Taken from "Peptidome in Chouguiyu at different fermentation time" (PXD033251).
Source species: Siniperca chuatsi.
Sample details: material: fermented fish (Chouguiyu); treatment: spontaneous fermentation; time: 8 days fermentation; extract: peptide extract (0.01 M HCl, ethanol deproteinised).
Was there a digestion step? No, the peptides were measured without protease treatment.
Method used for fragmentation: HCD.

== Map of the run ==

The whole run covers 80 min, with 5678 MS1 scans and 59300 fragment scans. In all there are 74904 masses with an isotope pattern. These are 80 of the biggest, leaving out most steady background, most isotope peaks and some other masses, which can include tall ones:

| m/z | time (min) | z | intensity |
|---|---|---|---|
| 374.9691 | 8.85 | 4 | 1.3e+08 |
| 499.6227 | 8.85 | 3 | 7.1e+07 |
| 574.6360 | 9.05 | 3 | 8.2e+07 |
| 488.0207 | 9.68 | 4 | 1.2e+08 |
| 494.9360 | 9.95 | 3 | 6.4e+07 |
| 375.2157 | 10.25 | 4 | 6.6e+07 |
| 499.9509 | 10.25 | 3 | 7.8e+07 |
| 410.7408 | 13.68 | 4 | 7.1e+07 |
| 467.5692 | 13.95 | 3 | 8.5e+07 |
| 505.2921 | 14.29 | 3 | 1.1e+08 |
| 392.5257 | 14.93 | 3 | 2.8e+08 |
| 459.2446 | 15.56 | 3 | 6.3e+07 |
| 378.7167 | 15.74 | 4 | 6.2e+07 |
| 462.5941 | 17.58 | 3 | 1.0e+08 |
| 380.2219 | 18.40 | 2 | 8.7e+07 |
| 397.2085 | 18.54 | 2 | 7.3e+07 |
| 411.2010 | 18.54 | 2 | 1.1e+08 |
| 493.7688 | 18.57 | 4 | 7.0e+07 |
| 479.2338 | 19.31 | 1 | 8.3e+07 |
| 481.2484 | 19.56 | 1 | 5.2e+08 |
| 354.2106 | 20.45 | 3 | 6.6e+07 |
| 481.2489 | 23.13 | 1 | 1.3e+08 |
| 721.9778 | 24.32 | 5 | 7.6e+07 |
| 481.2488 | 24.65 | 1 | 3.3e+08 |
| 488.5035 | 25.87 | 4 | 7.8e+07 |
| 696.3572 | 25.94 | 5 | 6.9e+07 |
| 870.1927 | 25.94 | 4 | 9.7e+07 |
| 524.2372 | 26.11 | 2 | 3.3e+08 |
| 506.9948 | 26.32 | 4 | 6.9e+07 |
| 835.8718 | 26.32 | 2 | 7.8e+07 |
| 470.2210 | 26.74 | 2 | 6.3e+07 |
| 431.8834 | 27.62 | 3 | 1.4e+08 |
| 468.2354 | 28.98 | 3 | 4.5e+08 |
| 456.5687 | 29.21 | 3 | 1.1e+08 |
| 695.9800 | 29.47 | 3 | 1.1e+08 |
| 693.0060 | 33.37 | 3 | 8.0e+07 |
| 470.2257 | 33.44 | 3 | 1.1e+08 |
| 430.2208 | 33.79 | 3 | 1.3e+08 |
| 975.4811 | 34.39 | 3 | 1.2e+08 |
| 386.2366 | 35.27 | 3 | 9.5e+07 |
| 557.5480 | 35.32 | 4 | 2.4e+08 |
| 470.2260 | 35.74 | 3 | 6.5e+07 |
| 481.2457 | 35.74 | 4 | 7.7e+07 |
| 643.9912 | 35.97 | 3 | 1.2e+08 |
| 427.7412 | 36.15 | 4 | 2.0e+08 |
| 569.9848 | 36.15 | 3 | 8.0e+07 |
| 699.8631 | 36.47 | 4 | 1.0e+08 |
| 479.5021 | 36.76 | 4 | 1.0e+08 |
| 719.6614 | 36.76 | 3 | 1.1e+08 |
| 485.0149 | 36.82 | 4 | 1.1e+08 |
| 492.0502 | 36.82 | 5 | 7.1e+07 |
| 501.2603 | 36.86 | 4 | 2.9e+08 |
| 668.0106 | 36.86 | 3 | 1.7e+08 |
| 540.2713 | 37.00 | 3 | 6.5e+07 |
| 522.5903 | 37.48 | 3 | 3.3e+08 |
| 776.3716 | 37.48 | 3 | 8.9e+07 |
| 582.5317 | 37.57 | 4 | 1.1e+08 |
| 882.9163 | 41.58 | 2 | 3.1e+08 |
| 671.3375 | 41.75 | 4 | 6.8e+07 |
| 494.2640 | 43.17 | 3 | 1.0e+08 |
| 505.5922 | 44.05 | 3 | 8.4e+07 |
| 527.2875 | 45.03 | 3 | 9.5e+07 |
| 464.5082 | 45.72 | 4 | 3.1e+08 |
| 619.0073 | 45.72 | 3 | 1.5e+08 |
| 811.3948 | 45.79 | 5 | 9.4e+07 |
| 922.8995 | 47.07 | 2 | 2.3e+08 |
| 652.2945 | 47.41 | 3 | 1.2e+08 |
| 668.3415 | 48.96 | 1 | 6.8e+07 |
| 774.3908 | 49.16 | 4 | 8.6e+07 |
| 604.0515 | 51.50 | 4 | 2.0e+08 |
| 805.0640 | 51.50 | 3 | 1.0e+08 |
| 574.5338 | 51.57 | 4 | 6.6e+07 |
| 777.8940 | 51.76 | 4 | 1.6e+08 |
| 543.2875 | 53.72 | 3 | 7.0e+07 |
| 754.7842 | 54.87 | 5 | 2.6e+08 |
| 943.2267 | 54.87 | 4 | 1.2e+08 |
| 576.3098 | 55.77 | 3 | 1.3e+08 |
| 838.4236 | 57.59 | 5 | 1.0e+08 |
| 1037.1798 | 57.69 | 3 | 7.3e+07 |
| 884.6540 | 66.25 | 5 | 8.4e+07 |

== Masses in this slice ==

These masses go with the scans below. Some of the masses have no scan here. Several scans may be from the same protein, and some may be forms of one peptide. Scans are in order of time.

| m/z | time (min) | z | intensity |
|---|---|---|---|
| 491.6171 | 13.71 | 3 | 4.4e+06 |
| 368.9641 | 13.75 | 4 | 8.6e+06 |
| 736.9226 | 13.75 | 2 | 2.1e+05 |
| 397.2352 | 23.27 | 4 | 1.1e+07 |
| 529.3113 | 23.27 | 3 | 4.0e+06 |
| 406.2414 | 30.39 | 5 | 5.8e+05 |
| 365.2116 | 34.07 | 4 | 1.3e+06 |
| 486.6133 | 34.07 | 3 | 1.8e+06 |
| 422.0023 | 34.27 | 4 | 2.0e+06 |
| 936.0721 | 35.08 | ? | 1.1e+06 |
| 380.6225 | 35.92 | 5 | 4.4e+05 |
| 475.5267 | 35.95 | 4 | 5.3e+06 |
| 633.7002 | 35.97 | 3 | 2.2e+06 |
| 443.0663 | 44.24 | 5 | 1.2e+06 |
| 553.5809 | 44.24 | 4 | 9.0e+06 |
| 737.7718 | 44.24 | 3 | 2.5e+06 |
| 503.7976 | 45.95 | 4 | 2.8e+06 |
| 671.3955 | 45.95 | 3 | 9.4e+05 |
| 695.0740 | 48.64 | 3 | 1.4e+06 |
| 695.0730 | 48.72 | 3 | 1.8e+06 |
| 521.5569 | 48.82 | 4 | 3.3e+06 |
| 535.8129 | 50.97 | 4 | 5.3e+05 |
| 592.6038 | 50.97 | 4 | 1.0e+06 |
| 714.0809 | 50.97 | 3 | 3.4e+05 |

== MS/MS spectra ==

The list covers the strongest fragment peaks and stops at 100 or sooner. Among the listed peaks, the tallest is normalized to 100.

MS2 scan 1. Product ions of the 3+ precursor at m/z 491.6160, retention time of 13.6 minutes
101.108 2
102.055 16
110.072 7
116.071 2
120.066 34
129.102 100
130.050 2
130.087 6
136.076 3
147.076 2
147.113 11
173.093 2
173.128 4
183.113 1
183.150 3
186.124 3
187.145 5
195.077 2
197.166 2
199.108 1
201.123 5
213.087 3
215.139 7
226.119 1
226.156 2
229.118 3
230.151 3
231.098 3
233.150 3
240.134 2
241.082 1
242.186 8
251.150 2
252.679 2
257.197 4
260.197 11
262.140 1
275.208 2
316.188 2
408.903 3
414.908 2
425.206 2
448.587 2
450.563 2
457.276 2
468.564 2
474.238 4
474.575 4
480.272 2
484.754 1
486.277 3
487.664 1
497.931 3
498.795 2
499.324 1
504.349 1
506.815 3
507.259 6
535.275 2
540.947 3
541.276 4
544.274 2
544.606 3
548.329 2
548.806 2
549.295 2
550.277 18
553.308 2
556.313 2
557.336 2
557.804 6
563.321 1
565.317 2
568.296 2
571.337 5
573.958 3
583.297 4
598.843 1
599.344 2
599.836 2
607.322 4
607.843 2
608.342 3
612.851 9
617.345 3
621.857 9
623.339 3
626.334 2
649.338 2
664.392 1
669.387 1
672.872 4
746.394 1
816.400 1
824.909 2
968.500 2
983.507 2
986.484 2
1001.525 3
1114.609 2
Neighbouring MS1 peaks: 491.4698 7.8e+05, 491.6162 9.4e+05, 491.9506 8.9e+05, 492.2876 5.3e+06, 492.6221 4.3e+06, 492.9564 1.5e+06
Peptide: KVGKADKEIEDLK
Confidence: highly likely
Peak annotations:
m/z 101.108: a(1)
m/z 102.055: Imm-E
m/z 129.102: y(1)-H2O
m/z 130.087: y(1)-NH3
m/z 147.113: y(1)
m/z 242.186: y(2)-H2O
m/z 257.197: a(3)
m/z 260.197: y(2)
m/z 599.344: b(6)
m/z 607.322: b(11)^2+
m/z 617.345: y(5)
m/z 623.339: y(11)^2+
m/z 672.872: y(12)^2+
m/z 746.394: y(6)

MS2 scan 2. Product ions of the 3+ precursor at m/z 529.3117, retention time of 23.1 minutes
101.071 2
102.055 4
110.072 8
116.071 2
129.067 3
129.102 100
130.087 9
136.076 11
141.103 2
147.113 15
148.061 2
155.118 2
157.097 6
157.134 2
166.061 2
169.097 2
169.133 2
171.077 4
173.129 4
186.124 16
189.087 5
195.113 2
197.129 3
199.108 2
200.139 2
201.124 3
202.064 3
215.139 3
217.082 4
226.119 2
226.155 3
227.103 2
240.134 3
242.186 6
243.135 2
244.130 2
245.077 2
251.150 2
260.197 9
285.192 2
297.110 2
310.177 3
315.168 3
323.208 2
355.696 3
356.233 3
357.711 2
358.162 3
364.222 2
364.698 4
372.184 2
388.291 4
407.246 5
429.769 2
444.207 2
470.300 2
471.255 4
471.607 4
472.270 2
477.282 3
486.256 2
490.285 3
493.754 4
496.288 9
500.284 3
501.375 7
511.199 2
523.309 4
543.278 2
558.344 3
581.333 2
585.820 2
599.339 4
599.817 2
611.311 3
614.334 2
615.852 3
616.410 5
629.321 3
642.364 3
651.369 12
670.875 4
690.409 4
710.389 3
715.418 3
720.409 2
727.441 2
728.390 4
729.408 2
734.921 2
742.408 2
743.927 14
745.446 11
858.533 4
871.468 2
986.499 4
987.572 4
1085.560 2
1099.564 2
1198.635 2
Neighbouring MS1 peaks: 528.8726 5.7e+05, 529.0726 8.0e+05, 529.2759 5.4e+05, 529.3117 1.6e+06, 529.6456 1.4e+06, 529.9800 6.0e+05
Peptide: VGKADKEIEDLKIK
Confidence: almost certain
Peak annotations:
m/z 102.055: Imm-E
m/z 129.102: a(2)
m/z 130.087: y(1)-NH3
m/z 147.113: y(1)
m/z 157.097: b(2)
m/z 186.124: int(GK)
m/z 200.139: int(KA)
m/z 215.139: int(EI-CO)
m/z 217.082: int(ED-CO)
m/z 242.186: y(2)-H2O
m/z 243.135: int(EI)
m/z 244.130: int(DK)
m/z 245.077: int(ED)
m/z 260.197: y(2)
m/z 285.192: b(3)
m/z 315.168: int(KAD)
m/z 355.696: b(7)-H2O^2+
m/z 356.233: b(4)
m/z 358.162: int(IED)
m/z 364.222: y(6)-H2O^2+
m/z 364.698: b(7)^2+
m/z 388.291: y(3)
m/z 429.769: y(7)^2+
m/z 444.207: int(ADKE)
m/z 470.300: int(DLKI)
m/z 471.255: b(5)
m/z 477.282: y(12)^3+
m/z 486.256: int(DKEI)
m/z 496.288: y(13)^3+
m/z 501.375: y(4)
m/z 523.309: parent-H2O^3+
m/z 543.278: b(10)^2+
m/z 558.344: y(9)^2+
m/z 581.333: b(6)-H2O
m/z 599.817: b(11)^2+
m/z 615.852: y(10)^2+
m/z 616.410: y(5)
m/z 642.364: y(11)-H2O^2+
m/z 651.369: y(11)^2+
m/z 710.389: b(7)-H2O
m/z 715.418: y(12)^2+
m/z 720.409: b(13)^2+
m/z 727.441: y(6)-H2O
m/z 728.390: b(7)
m/z 734.921: y(13)-H2O^2+
m/z 743.927: y(13)^2+
m/z 745.446: y(6)
m/z 858.533: y(7)
m/z 987.572: y(8)
m/z 1085.560: b(10)
m/z 1198.635: b(11)

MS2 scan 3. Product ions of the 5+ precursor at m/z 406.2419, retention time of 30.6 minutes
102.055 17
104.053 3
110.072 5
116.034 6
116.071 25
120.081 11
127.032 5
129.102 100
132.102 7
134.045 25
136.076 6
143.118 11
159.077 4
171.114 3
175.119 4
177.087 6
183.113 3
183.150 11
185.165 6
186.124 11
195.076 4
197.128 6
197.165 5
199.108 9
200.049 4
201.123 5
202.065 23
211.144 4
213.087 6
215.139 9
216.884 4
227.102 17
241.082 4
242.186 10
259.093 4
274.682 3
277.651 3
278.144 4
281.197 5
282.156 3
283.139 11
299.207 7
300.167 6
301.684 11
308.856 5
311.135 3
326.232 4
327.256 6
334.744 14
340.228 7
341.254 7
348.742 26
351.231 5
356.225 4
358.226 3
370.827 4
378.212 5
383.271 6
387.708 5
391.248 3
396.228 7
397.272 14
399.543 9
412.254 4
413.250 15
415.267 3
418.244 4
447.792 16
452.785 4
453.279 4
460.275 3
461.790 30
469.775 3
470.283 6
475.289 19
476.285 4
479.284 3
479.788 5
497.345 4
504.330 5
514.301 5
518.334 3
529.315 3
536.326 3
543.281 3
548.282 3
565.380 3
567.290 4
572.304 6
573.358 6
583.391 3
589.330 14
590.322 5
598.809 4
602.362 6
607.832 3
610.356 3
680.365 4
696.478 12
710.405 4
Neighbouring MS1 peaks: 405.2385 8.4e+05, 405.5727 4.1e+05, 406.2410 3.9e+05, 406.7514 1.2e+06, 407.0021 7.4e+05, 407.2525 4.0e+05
Peptide: KVGKADKEIEDLKIKVVD
Confidence: about even
Peak annotations:
m/z 102.055: Imm-E
m/z 116.034: y(1)-H2O
m/z 134.045: y(1)
m/z 211.144: b(2)-NH3
m/z 351.231: y(6)^2+
m/z 460.275: y(4)
m/z 476.285: b(9)-H2O^2+
m/z 573.358: y(5)
m/z 598.809: b(11)-NH3^2+
Probable second peptide in the scan: KAVGKVIPELNGKLTG, 4+, precursor 406.75. Ions: y(2) 177.087, b(3) 299.207, y(5) 475.289, b(6) 583.391, y(6) 589.330, b(7) 696.478

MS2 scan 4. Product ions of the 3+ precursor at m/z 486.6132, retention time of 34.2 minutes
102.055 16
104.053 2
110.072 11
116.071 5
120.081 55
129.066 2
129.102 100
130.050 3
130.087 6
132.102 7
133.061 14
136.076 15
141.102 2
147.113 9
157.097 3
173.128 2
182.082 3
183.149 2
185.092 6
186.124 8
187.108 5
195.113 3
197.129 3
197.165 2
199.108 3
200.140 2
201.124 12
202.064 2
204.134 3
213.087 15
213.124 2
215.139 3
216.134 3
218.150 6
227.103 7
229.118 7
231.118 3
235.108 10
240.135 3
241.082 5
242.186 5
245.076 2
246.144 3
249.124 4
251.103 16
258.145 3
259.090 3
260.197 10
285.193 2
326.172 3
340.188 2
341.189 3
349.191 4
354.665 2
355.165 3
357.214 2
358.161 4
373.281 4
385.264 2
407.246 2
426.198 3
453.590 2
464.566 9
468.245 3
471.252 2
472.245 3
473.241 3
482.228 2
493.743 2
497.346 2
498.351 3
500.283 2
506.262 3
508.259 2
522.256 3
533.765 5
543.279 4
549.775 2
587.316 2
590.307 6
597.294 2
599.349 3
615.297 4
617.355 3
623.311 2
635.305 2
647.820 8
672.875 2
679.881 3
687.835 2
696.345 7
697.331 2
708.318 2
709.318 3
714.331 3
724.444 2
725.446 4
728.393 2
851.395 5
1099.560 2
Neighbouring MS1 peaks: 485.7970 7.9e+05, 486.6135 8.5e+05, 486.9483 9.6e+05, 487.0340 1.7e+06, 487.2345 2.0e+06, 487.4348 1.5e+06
Relative to scan 2, the neutral mass is about 128.10 Da lighter. Recurring here: scan 2's b(2), b(3), b(5), b(7) and b(10)^2+. Moved by the same mass, divided by the ion's charge: that scan's y(2) to 132.102 (y(1) here), y(3) to 260.197 (y(2) here), y(4) to 373.281 (y(3) here), y(6) to 617.355 (y(5) here), y(11)^2+ to 587.316 (y(10)^2+ here).
Peptide: VGKADKEIEDLKI
Confidence: almost certain
Peak annotations:
m/z 102.055: Imm-E
m/z 129.102: a(2)
m/z 132.102: y(1)
m/z 157.097: b(2)
m/z 242.186: y(2)-H2O
m/z 260.197: y(2)
m/z 285.193: b(3)
m/z 357.214: int(DLK)
m/z 358.161: int(IED)
m/z 373.281: y(3)
m/z 453.590: y(12)^3+
m/z 471.252: b(5)
m/z 543.279: b(10)^2+
m/z 587.316: y(10)^2+
m/z 599.349: b(6)
m/z 617.355: y(5)
m/z 679.881: y(12)^2+
m/z 728.393: b(7)

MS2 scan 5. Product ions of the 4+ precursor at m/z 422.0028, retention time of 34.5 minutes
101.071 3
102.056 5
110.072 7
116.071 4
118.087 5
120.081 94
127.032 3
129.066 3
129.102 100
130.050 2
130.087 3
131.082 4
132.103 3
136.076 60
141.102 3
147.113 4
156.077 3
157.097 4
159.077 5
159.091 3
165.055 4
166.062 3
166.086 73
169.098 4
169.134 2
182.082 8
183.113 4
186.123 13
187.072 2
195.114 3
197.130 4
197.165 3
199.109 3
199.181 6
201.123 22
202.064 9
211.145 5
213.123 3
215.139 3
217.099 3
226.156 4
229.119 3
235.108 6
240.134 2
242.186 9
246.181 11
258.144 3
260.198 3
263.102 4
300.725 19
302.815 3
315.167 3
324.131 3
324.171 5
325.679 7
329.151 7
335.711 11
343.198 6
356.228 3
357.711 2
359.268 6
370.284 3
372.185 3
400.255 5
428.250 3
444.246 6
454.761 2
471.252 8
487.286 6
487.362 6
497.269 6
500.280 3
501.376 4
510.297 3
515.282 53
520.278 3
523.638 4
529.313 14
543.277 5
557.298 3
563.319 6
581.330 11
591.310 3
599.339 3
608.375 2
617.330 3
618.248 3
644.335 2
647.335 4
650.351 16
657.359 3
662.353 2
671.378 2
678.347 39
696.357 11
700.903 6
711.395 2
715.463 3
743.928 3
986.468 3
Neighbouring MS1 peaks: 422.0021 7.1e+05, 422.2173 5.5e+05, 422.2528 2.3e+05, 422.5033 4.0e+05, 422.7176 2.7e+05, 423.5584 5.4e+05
Against scan 2, the neutral mass is about 99.07 Da heavier. Recurring here: that scan's b(2), b(4), b(5) and b(10)^2+. Shifted by that mass, divided by the ion's charge: scan 2's y(1) to 246.181 (y(2) here), y(2) to 359.268 (y(3) here), y(3) to 487.362 (y(4) here), y(5) to 715.463 (y(6) here), y(11)^2+ to 700.903 (y(12)^2+ here).
Peptide: VGKADKEIEDLKIKV
Confidence: almost certain
Peak annotations:
m/z 102.056: Imm-E
m/z 118.087: y(1)
m/z 129.102: a(2)
m/z 157.097: b(2)
m/z 246.181: y(2)
m/z 300.725: y(5)^2+
m/z 315.167: int(KAD)
m/z 356.228: b(4)
m/z 359.268: y(3)
m/z 370.284: int(KIK)
m/z 372.185: int(GKAD)
m/z 471.252: b(5)
m/z 487.362: y(4)
m/z 510.297: y(13)^3+
m/z 529.313: y(14)^3+
m/z 543.277: b(10)^2+
m/z 581.330: b(6)-H2O
m/z 591.310: b(11)-NH3^2+
m/z 700.903: y(12)^2+
m/z 711.395: b(13)-H2O^2+
m/z 715.463: y(6)

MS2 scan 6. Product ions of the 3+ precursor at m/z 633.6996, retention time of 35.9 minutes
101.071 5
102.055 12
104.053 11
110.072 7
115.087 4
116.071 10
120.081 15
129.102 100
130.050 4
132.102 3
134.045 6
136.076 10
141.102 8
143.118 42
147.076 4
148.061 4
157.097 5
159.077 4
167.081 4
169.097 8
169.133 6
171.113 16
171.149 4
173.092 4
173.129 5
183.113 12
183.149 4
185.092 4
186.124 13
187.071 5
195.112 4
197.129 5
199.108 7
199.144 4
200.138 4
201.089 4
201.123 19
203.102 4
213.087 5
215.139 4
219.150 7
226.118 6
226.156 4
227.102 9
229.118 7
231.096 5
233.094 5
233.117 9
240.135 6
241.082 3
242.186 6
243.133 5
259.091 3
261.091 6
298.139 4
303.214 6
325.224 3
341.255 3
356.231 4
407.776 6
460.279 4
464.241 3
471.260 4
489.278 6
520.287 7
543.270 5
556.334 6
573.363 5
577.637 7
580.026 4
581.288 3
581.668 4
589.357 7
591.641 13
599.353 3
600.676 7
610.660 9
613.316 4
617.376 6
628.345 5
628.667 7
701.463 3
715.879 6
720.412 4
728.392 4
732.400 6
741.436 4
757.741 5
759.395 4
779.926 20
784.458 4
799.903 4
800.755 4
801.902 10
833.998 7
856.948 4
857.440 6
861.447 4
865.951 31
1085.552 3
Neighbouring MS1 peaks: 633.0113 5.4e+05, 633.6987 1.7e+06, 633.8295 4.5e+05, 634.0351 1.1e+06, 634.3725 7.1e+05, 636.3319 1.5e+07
Against scan 5, this peptide measures about 214.09 Da heavier. Shared peaks include scan 5's b(2), b(4) and b(5). Moved by the same mass, divided by the ion's charge: scan 5's y(2) to 460.279 (y(4) here), y(3) to 573.363 (y(5) here), y(4) to 701.463 (y(6) here), y(5)^2+ to 407.776 (y(7)^2+ here), y(13)^3+ to 581.668 (y(15)^3+ here).
Peptide: VGKADKEIEDLKIKVVD
Confidence: almost certain
Peak annotations:
m/z 102.055: Imm-E
m/z 129.102: a(2)
m/z 134.045: y(1)
m/z 157.097: b(2)
m/z 233.117: y(2)
m/z 341.255: int(IKV)
m/z 356.231: b(4)
m/z 407.776: y(7)^2+
m/z 460.279: y(4)
m/z 471.260: b(5)
m/z 556.334: y(5)-NH3
m/z 573.363: y(5)
m/z 581.668: y(15)^3+
m/z 599.353: b(6)
m/z 600.676: y(16)^3+
m/z 701.463: y(6)
m/z 720.412: b(13)^2+
m/z 728.392: b(7)
m/z 784.458: b(14)^2+
m/z 833.998: b(15)^2+
m/z 1085.552: b(10)

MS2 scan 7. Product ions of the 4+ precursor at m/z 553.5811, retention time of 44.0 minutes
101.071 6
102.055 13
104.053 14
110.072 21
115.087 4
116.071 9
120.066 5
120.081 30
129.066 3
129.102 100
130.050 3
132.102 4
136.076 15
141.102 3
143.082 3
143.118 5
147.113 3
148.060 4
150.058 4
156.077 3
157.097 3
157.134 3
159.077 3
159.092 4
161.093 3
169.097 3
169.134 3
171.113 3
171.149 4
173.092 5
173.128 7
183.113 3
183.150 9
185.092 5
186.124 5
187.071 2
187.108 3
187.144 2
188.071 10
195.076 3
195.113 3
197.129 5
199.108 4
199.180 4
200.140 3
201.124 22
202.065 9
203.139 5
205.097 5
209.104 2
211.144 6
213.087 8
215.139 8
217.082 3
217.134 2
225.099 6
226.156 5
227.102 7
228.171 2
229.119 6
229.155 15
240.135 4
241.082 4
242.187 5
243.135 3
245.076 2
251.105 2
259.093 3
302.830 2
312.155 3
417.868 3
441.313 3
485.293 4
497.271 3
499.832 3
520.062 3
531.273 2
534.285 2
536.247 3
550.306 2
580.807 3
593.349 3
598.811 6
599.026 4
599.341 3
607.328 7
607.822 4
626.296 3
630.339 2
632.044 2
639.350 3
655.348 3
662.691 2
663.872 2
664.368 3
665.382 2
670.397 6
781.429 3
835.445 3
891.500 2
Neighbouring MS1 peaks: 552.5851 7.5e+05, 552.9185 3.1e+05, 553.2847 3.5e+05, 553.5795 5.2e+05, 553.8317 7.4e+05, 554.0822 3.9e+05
Peptide: KVGKADKEIEDLKIKVVDLA
Confidence: highly likely
Peak annotations:
m/z 102.055: Imm-E
m/z 203.139: y(2)
m/z 211.144: b(2)-NH3
m/z 228.171: b(2)
m/z 485.293: b(9)^2+
m/z 499.832: y(9)^2+
m/z 598.811: b(11)-NH3^2+
m/z 599.026: b(16)^3+
m/z 599.341: b(6)
m/z 607.328: b(11)^2+
m/z 632.044: b(17)^3+
m/z 655.348: b(12)-NH3^2+
m/z 663.872: b(12)^2+
m/z 664.368: b(12)^2+ isotope
m/z 670.397: b(18)^3+
m/z 891.500: y(16)-NH3^2+

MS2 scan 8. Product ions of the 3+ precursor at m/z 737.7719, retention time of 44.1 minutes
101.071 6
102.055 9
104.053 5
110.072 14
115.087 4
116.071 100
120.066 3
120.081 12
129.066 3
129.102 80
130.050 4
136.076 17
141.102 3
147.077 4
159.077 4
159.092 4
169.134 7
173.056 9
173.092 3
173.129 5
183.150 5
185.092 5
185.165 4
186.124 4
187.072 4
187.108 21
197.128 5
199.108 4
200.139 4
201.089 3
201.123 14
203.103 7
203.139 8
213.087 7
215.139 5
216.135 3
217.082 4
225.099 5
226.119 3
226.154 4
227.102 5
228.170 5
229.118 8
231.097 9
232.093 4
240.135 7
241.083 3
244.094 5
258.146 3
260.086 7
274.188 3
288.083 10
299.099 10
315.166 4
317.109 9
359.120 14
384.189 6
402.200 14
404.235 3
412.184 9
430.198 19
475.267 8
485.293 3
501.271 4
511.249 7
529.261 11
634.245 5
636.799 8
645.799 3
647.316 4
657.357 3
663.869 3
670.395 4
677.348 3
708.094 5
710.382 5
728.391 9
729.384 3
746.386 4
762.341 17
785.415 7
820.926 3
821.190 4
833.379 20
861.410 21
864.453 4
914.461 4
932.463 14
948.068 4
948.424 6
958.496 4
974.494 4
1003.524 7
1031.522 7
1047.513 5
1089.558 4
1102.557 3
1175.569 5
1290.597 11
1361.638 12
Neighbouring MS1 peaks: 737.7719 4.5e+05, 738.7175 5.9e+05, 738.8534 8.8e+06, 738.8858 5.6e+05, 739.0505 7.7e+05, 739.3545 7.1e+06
The same neutral mass as scan 7, at another charge and at about the same time. Shared peaks include scan 7's b(2), b(9)^2+, b(12)^2+ and y(2).
Peptide: KVGKADKEIEDLKIKVVDLA
Confidence: about even
Peak annotations:
m/z 102.055: Imm-E
m/z 203.139: y(2)
m/z 228.170: b(2)
m/z 485.293: b(9)^2+
m/z 663.869: b(12)^2+

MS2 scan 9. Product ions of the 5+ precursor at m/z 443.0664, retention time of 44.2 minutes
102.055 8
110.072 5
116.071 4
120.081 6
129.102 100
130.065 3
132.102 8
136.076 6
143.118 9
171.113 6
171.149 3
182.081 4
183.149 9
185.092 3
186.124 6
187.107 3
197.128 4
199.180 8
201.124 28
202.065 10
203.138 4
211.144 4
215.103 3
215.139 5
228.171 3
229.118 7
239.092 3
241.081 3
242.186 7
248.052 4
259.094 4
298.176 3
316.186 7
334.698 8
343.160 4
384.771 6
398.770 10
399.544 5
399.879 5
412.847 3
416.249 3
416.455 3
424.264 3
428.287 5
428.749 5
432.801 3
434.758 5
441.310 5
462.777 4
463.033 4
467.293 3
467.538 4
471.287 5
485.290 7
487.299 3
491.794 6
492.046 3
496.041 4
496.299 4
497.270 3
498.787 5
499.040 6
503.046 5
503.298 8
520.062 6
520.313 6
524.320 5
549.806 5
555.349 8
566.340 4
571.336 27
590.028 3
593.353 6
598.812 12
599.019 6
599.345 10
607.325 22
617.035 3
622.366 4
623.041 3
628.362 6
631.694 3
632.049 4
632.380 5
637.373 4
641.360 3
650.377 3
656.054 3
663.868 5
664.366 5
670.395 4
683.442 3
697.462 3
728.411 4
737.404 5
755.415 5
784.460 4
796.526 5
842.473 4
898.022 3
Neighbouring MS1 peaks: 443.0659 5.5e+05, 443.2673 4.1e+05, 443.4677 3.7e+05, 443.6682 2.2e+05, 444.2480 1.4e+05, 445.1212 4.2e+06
Same neutral mass as scan 7, in a different charge state and at about the same time. Recurring here: scan 7's b(6), b(9)^2+, b(11)^2+, b(12)^2+, b(16)^3+, b(17)^3+, b(18)^3+ and y(2).
Peptide: KVGKADKEIEDLKIKVVDLA
Confidence: almost certain
Peak annotations:
m/z 102.055: Imm-E
m/z 203.138: y(2)
m/z 211.144: b(2)-NH3
m/z 228.171: b(2)
m/z 428.749: b(8)^2+
m/z 467.293: b(5)-NH3
m/z 485.290: b(9)^2+
m/z 549.806: b(10)^2+
m/z 598.812: b(11)-NH3^2+
m/z 599.019: b(16)^3+
m/z 599.345: b(6)
m/z 607.325: b(11)^2+
m/z 632.049: b(17)^3+
m/z 632.380: b(17)^3+ isotope
m/z 663.868: b(12)^2+
m/z 664.366: b(12)^2+ isotope
m/z 670.395: b(18)^3+
m/z 784.460: b(14)^2+
m/z 898.022: b(16)^2+

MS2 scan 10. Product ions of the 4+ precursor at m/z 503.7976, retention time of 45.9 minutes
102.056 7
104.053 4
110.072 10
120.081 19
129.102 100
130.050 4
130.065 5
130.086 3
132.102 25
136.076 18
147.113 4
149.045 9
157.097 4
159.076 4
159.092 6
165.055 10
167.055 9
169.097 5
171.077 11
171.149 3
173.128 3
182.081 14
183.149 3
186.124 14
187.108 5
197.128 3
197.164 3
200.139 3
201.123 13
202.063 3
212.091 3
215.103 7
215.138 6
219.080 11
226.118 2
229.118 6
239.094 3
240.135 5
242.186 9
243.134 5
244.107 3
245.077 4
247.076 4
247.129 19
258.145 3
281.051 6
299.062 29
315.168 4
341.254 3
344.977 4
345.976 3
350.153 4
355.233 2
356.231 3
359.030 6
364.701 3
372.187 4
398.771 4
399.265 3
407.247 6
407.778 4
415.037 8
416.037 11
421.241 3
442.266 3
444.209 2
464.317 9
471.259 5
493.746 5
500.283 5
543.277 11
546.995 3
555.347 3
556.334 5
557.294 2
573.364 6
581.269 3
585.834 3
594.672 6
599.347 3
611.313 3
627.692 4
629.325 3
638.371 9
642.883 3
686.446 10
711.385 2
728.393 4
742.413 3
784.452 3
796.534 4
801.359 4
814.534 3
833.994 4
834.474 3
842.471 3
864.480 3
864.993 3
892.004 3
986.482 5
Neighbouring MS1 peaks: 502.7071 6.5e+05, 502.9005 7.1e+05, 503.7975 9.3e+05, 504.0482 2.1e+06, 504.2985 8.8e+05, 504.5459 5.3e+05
Against scan 6, this peptide measures about 113.08 Da heavier. The peaks in common include scan 6's b(2), b(4), b(5), b(6), b(7), b(14)^2+ and b(15)^2+. Shifted by that mass, divided by the ion's charge: scan 6's y(1) to 247.129 (y(2) here), y(4) to 573.364 (y(5) here), y(5) to 686.446 (y(6) here), y(6) to 814.534 (y(7) here), y(7)^2+ to 464.317 (y(8)^2+ here).
Peptide: VGKADKEIEDLKIKVVDL
Confidence: almost certain
Peak annotations:
m/z 102.056: Imm-E
m/z 129.102: a(2)
m/z 132.102: y(1)
m/z 157.097: b(2)
m/z 229.118: y(2)-H2O
m/z 247.129: y(2)
m/z 315.168: int(KAD)
m/z 341.254: int(IKV)
m/z 356.231: b(4)
m/z 364.701: b(7)^2+
m/z 372.187: int(GKAD)
m/z 398.771: y(7)-H2O^2+
m/z 399.265: y(7)-NH3^2+
m/z 407.778: y(7)^2+
m/z 421.241: b(8)^2+
m/z 442.266: int(KVVD)
m/z 444.209: int(ADKE)
m/z 464.317: y(8)^2+
m/z 471.259: b(5)
m/z 543.277: b(10)^2+
m/z 555.347: y(5)-H2O
m/z 556.334: b(15)^3+
m/z 573.364: y(5)
m/z 599.347: b(6)
m/z 627.692: b(17)^3+
m/z 638.371: y(17)^3+
m/z 642.883: y(11)^2+
m/z 686.446: y(6)
m/z 728.393: b(7)
m/z 784.452: b(14)^2+
m/z 796.534: y(7)-H2O
m/z 814.534: y(7)
m/z 833.994: b(15)^2+
m/z 864.480: y(15)^2+

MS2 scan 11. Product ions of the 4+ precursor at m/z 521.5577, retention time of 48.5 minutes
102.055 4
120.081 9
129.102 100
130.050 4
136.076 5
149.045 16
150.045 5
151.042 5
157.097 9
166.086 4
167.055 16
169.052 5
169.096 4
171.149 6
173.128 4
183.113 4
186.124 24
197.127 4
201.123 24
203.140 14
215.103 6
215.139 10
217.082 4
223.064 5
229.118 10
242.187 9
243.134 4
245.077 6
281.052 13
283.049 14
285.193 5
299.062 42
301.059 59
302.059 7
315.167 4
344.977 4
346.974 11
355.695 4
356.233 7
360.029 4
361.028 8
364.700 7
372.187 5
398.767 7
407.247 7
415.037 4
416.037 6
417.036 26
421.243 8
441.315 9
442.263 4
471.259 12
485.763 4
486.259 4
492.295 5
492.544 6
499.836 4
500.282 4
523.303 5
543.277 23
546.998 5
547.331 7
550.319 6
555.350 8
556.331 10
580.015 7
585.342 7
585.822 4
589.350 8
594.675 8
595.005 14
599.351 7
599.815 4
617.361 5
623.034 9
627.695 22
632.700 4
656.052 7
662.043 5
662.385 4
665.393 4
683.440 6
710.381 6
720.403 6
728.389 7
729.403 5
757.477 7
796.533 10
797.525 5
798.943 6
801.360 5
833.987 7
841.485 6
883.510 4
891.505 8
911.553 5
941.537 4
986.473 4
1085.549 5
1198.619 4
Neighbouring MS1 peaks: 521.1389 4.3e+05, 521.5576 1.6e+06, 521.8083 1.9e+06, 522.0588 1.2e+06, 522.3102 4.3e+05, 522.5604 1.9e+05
Relative to scan 10, the neutral mass is about 71.04 Da heavier. Shared peaks include scan 10's b(6), b(7), b(7)^2+, b(8)^2+, b(10)^2+, b(15)^2+, b(15)^3+ and b(17)^3+. Moved by the same mass, divided by the ion's charge: scan 10's y(1) to 203.140 (y(2) here), y(6) to 757.477 (y(7) here), y(8)^2+ to 499.836 (y(9)^2+ here), y(17)^3+ to 662.043 (y(18)^3+ here).
Peptide: VGKADKEIEDLKIKVVDLA
Confidence: almost certain
Peak annotations:
m/z 102.055: Imm-E
m/z 129.102: a(2)
m/z 157.097: b(2)
m/z 203.140: y(2)
m/z 285.193: b(3)
m/z 315.167: int(KAD)
m/z 355.695: b(7)-H2O^2+
m/z 356.233: b(4)
m/z 364.700: b(7)^2+
m/z 372.187: int(GKAD)
m/z 421.243: b(8)^2+
m/z 442.263: int(KVVD)
m/z 471.259: b(5)
m/z 485.763: b(9)^2+
m/z 486.259: int(DKEI)
m/z 499.836: y(9)^2+
m/z 523.303: b(14)^3+
m/z 543.277: b(10)^2+
m/z 556.331: b(15)^3+
m/z 589.350: b(16)^3+
m/z 599.351: b(6)
m/z 599.815: b(11)^2+
m/z 627.695: b(17)^3+
m/z 662.043: y(18)^3+
m/z 665.393: b(18)^3+
m/z 710.381: b(7)-H2O
m/z 720.403: b(13)^2+
m/z 728.389: b(7)
m/z 757.477: y(7)
m/z 833.987: b(15)^2+
m/z 841.485: b(8)
m/z 883.510: b(16)^2+
m/z 891.505: y(16)-NH3^2+
m/z 1085.549: b(10)
m/z 1198.619: b(11)

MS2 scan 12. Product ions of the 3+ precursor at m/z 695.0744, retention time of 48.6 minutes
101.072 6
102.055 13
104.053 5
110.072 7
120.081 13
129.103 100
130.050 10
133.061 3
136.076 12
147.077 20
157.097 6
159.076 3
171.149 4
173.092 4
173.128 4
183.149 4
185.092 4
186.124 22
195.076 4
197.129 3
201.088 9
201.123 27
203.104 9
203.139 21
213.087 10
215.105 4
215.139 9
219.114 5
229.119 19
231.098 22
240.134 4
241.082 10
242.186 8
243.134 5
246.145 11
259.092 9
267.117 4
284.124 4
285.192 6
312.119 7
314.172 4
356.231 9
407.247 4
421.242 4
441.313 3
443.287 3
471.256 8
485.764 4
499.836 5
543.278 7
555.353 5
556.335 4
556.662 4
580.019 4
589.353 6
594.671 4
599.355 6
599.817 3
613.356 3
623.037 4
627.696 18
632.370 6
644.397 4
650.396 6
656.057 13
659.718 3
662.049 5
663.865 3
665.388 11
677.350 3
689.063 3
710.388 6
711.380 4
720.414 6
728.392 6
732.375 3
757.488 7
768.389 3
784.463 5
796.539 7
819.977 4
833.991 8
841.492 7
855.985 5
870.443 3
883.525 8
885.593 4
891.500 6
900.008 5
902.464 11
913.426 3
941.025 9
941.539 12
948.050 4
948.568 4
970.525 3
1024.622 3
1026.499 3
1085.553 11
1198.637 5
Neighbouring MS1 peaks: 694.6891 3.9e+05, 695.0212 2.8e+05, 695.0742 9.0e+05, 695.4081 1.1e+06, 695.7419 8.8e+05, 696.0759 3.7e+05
Same neutral mass as scan 11, at another charge and at about the same time. Shared peaks include scan 11's b(11)^2+, b(13)^2+, b(15)^2+, b(16)^2+, y(2), y(7), y(9)^2+ and y(18)^3+.
Peptide: VGKADKEIEDLKIKVVDLA
Confidence: almost certain
Peak annotations:
m/z 102.055: Imm-E
m/z 129.103: a(2)
m/z 157.097: b(2)
m/z 203.139: y(2)
m/z 285.192: b(3)
m/z 314.172: int(VVD)
m/z 356.231: b(4)
m/z 421.242: b(8)^2+
m/z 443.287: y(8)^2+
m/z 471.256: b(5)
m/z 485.764: b(9)^2+
m/z 499.836: y(9)^2+
m/z 543.278: b(10)^2+
m/z 599.355: b(6)
m/z 599.817: b(11)^2+
m/z 613.356: y(11)-NH3^2+
m/z 644.397: y(6)
m/z 662.049: y(18)^3+
m/z 663.865: b(12)^2+
m/z 689.063: parent-H2O^3+
m/z 710.388: b(7)-H2O
m/z 711.380: b(7)-NH3
m/z 720.414: b(13)^2+
m/z 728.392: b(7)
m/z 757.488: y(7)
m/z 784.463: b(14)^2+
m/z 833.991: b(15)^2+
m/z 841.492: b(8)
m/z 855.985: y(15)-NH3^2+
m/z 883.525: b(16)^2+
m/z 885.593: y(8)
m/z 891.500: y(16)-NH3^2+
m/z 900.008: y(16)^2+
m/z 941.025: b(17)^2+
m/z 970.525: b(9)
m/z 1085.553: b(10)
m/z 1198.637: b(11)

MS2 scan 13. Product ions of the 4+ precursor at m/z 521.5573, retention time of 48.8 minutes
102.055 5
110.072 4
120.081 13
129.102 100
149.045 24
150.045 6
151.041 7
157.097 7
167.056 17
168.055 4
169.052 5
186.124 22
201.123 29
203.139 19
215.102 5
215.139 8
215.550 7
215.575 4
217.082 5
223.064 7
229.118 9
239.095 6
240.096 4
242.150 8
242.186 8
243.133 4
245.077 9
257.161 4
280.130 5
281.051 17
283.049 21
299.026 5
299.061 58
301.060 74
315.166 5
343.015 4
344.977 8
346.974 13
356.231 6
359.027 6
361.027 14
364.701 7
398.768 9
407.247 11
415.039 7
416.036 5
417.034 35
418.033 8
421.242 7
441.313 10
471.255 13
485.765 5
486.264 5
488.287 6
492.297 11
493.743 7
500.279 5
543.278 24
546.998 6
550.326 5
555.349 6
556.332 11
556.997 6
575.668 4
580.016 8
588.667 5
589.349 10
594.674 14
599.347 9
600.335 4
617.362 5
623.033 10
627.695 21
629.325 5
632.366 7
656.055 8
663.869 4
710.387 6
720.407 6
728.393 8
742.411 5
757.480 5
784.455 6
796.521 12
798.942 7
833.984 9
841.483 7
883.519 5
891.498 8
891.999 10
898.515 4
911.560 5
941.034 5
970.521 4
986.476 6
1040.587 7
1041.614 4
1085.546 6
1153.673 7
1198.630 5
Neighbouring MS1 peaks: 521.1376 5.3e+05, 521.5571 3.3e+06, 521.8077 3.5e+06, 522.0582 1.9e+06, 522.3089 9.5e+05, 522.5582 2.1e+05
The same neutral mass as scan 12, at another charge and at about the same time. Shared peaks include scan 12's b(12)^2+, b(13)^2+, b(14)^2+, b(15)^2+, b(16)^2+, b(17)^2+, y(2) and y(7).
Peptide: VGKADKEIEDLKIKVVDLA
Confidence: almost certain
Peak annotations:
m/z 102.055: Imm-E
m/z 129.102: a(2)
m/z 157.097: b(2)
m/z 203.139: y(2)
m/z 257.161: int(GKA)
m/z 315.166: int(KAD)
m/z 356.231: b(4)
m/z 364.701: b(7)^2+
m/z 421.242: b(8)^2+
m/z 471.255: b(5)
m/z 485.765: b(9)^2+
m/z 486.264: b(9)^2+ isotope
m/z 543.278: b(10)^2+
m/z 556.332: b(15)^3+
m/z 589.349: b(16)^3+
m/z 599.347: b(6)
m/z 600.335: y(16)^3+
m/z 627.695: b(17)^3+
m/z 663.869: b(12)^2+
m/z 710.387: b(7)-H2O
m/z 720.407: b(13)^2+
m/z 728.393: b(7)
m/z 757.480: y(7)
m/z 784.455: b(14)^2+
m/z 833.984: b(15)^2+
m/z 841.483: b(8)
m/z 883.519: b(16)^2+
m/z 891.498: y(16)-NH3^2+
m/z 891.999: y(16)-NH3^2+ isotope
m/z 941.034: b(17)^2+
m/z 970.521: b(9)
m/z 1085.546: b(10)
m/z 1198.630: b(11)

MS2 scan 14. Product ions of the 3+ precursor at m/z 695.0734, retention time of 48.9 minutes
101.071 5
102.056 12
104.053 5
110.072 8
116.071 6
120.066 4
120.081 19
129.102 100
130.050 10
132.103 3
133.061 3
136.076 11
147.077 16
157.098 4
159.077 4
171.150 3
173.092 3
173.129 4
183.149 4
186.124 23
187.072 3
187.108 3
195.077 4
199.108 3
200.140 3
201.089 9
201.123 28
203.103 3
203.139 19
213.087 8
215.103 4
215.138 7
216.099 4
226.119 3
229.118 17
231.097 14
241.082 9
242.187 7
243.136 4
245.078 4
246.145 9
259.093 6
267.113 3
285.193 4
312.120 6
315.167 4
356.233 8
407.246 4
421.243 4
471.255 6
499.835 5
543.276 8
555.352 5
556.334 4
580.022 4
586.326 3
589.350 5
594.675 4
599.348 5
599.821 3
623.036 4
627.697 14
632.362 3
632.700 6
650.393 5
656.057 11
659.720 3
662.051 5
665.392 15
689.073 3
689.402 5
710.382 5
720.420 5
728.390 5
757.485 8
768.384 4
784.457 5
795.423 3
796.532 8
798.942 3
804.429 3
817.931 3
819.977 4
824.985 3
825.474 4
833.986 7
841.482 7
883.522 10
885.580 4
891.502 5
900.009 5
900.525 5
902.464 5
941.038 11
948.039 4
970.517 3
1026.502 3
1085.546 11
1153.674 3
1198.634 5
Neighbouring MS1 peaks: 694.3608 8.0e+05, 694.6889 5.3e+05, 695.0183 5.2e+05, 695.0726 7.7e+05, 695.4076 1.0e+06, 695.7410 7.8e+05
The same neutral mass as scan 13, at another charge and at about the same time. Recurring here: scan 13's b(11), b(13)^2+, b(14)^2+, b(15)^2+, b(16)^2+, b(17)^2+, y(2) and y(7).
Peptide: VGKADKEIEDLKIKVVDLA
Confidence: almost certain
Peak annotations:
m/z 102.056: Imm-E
m/z 129.102: a(2)
m/z 157.098: b(2)
m/z 203.139: y(2)
m/z 285.193: b(3)
m/z 315.167: int(KAD)
m/z 356.233: b(4)
m/z 421.243: b(8)^2+
m/z 471.255: b(5)
m/z 499.835: y(9)^2+
m/z 543.276: b(10)^2+
m/z 599.348: b(6)
m/z 599.821: b(11)^2+
m/z 662.051: y(18)^3+
m/z 689.073: parent-H2O^3+
m/z 689.402: parent-NH3^3+
m/z 710.382: b(7)-H2O
m/z 720.420: b(13)^2+
m/z 728.390: b(7)
m/z 757.485: y(7)
m/z 784.457: b(14)^2+
m/z 824.985: b(15)-H2O^2+
m/z 825.474: b(15)-NH3^2+
m/z 833.986: b(15)^2+
m/z 841.482: b(8)
m/z 883.522: b(16)^2+
m/z 885.580: y(8)
m/z 891.502: y(16)-NH3^2+
m/z 900.009: y(16)^2+
m/z 941.038: b(17)^2+
m/z 970.517: b(9)
m/z 1085.546: b(10)
m/z 1198.634: b(11)

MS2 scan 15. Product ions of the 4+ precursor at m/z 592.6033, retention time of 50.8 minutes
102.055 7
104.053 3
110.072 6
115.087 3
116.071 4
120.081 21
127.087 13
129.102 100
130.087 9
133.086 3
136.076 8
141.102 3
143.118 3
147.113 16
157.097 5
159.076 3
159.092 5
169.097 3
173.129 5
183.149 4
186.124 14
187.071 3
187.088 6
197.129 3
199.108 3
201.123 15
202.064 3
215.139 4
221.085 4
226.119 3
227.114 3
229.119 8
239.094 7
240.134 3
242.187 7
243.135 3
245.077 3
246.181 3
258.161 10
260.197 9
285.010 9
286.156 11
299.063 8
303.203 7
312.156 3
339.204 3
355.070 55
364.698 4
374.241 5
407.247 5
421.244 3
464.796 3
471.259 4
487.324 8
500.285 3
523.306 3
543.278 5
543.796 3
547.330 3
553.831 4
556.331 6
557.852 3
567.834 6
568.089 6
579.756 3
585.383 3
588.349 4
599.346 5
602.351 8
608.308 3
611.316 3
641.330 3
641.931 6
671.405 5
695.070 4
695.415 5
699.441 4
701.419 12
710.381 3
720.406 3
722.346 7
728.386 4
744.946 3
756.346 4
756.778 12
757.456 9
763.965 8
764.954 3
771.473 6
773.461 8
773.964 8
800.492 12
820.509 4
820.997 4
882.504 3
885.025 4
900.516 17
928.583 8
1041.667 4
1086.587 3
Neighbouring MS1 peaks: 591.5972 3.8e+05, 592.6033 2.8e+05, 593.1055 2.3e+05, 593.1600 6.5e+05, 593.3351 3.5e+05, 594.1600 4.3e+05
Against scan 11, the neutral mass is about 284.18 Da heavier. Recurring here: scan 11's b(6), b(7), b(7)^2+, b(8)^2+, b(10)^2+, b(13)^2+, b(14)^3+ and b(15)^3+. Shifted by that mass, divided by the ion's charge: scan 11's y(2) to 487.324 (y(5) here), y(7) to 1041.667 (y(10) here), y(9)^2+ to 641.931 (y(12)^2+ here), y(18)^3+ to 756.778 (y(21)^3+ here).
Peptide: VGKADKEIEDLKIKVVDLAGVK
Confidence: almost certain
Peak annotations:
m/z 102.055: Imm-E
m/z 129.102: a(2)
m/z 130.087: y(1)-NH3
m/z 147.113: y(1)
m/z 157.097: b(2)
m/z 159.076: int(AD-CO)
m/z 186.124: int(GK)
m/z 187.071: int(AD)
m/z 201.123: int(DL-CO)
m/z 215.139: int(EI-CO)
m/z 229.119: int(DL)
m/z 242.187: int(LK)
m/z 243.135: int(EI)
m/z 245.077: int(ED)
m/z 246.181: y(2)
m/z 303.203: y(3)
m/z 339.204: b(4)-NH3
m/z 364.698: b(7)^2+
m/z 374.241: y(4)
m/z 421.244: b(8)^2+
m/z 464.796: y(9)^2+
m/z 471.259: b(5)
m/z 487.324: y(5)
m/z 523.306: b(14)^3+
m/z 543.278: b(10)^2+
m/z 556.331: b(15)^3+
m/z 567.834: y(21)^4+
m/z 568.089: y(21)^4+ isotope
m/z 585.383: y(11)^2+
m/z 588.349: parent-NH3^4+
m/z 599.346: b(6)
m/z 602.351: y(6)
m/z 641.931: y(12)^2+
m/z 695.070: y(19)^3+
m/z 699.441: y(13)^2+
m/z 701.419: y(7)
m/z 710.381: b(7)-H2O
m/z 720.406: b(13)^2+
m/z 728.386: b(7)
m/z 756.778: y(21)^3+
m/z 763.965: y(14)^2+
m/z 800.492: y(8)
m/z 820.509: y(15)^2+
m/z 885.025: y(16)^2+
m/z 928.583: y(9)
m/z 1041.667: y(10)

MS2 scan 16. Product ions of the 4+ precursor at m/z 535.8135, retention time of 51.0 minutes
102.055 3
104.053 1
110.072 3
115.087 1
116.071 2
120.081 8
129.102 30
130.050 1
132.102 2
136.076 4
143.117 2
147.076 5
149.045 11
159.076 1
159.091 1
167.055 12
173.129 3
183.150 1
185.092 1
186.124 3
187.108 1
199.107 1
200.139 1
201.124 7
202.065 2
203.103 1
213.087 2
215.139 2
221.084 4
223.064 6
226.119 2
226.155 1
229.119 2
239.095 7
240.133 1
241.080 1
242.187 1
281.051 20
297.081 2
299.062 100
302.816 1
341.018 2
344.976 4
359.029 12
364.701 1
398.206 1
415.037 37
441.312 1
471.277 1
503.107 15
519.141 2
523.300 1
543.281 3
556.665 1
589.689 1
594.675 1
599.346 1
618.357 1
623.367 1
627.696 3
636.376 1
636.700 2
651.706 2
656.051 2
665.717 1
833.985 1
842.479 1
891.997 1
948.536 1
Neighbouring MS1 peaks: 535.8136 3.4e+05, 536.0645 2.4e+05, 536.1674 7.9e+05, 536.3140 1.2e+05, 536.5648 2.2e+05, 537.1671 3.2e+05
Compared with scan 11, the neutral mass is about 57.02 Da heavier. Recurring here: scan 11's b(6), b(7)^2+, b(10)^2+, b(14)^3+, b(15)^2+ and b(17)^3+.
Peptide: VGKADKEIEDLKIKVVDLAG
Confidence: highly likely
Peak annotations:
m/z 102.055: Imm-E
m/z 129.102: a(2)
m/z 147.076: y(2)
m/z 364.701: b(7)^2+
m/z 523.300: b(14)^3+
m/z 543.281: b(10)^2+
m/z 599.346: b(6)
m/z 627.696: b(17)^3+
m/z 833.985: b(15)^2+

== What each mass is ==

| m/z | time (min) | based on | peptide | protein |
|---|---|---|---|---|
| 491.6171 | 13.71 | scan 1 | KVGKADKEIEDLK | Troponin I (B9VJM2) |
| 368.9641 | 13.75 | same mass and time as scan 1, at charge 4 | KVGKADKEIEDLK | Troponin I (B9VJM2) |
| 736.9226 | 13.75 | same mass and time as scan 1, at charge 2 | KVGKADKEIEDLK | Troponin I (B9VJM2) |
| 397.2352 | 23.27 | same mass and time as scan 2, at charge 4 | VGKADKEIEDLKIK | Troponin I (B9VJM2) |
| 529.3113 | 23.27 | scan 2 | VGKADKEIEDLKIK | Troponin I (B9VJM2) |
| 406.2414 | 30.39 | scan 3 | KVGKADKEIEDLKIKVVD (uncertain) | Troponin I (B9VJM2), if the peptide is right |
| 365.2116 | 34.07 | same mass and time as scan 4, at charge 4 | VGKADKEIEDLKI | Troponin I (B9VJM2) |
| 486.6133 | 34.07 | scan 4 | VGKADKEIEDLKI | Troponin I (B9VJM2) |
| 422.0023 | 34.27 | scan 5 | VGKADKEIEDLKIKV | Troponin I (B9VJM2) |
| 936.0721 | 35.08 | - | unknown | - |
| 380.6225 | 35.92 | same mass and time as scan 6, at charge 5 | VGKADKEIEDLKIKVVD | Troponin I (B9VJM2) |
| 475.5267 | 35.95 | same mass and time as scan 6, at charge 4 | VGKADKEIEDLKIKVVD | Troponin I (B9VJM2) |
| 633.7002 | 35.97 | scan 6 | VGKADKEIEDLKIKVVD | Troponin I (B9VJM2) |
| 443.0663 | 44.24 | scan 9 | KVGKADKEIEDLKIKVVDLA | Troponin I (B9VJM2) |
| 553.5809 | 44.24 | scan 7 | KVGKADKEIEDLKIKVVDLA | Troponin I (B9VJM2) |
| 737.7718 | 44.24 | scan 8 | KVGKADKEIEDLKIKVVDLA (uncertain) | Troponin I (B9VJM2), if the peptide is right |
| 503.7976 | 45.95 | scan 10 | VGKADKEIEDLKIKVVDL | Troponin I (B9VJM2) |
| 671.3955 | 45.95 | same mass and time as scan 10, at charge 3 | VGKADKEIEDLKIKVVDL | Troponin I (B9VJM2) |
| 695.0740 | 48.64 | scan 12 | VGKADKEIEDLKIKVVDLA | Troponin I (B9VJM2) |
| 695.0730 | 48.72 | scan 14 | VGKADKEIEDLKIKVVDLA | Troponin I (B9VJM2) |
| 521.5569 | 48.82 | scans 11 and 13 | VGKADKEIEDLKIKVVDLA | Troponin I (B9VJM2) |
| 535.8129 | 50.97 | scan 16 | VGKADKEIEDLKIKVVDLAG | Troponin I (B9VJM2) |
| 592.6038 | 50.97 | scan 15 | VGKADKEIEDLKIKVVDLAGVK | Troponin I (B9VJM2) |
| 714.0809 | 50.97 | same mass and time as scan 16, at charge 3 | VGKADKEIEDLKIKVVDLAG | Troponin I (B9VJM2) |

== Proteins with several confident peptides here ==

- Scans 1, 2, 4, 5, 6, 7, 9, 10, 11, 12, 13, 14, 15 and 16: 10 peptides of Troponin I (B9VJM2, Siniperca chuatsi). These scans cover residues 81-103 of its 171 residues. Scans 3 and 8 may belong here too.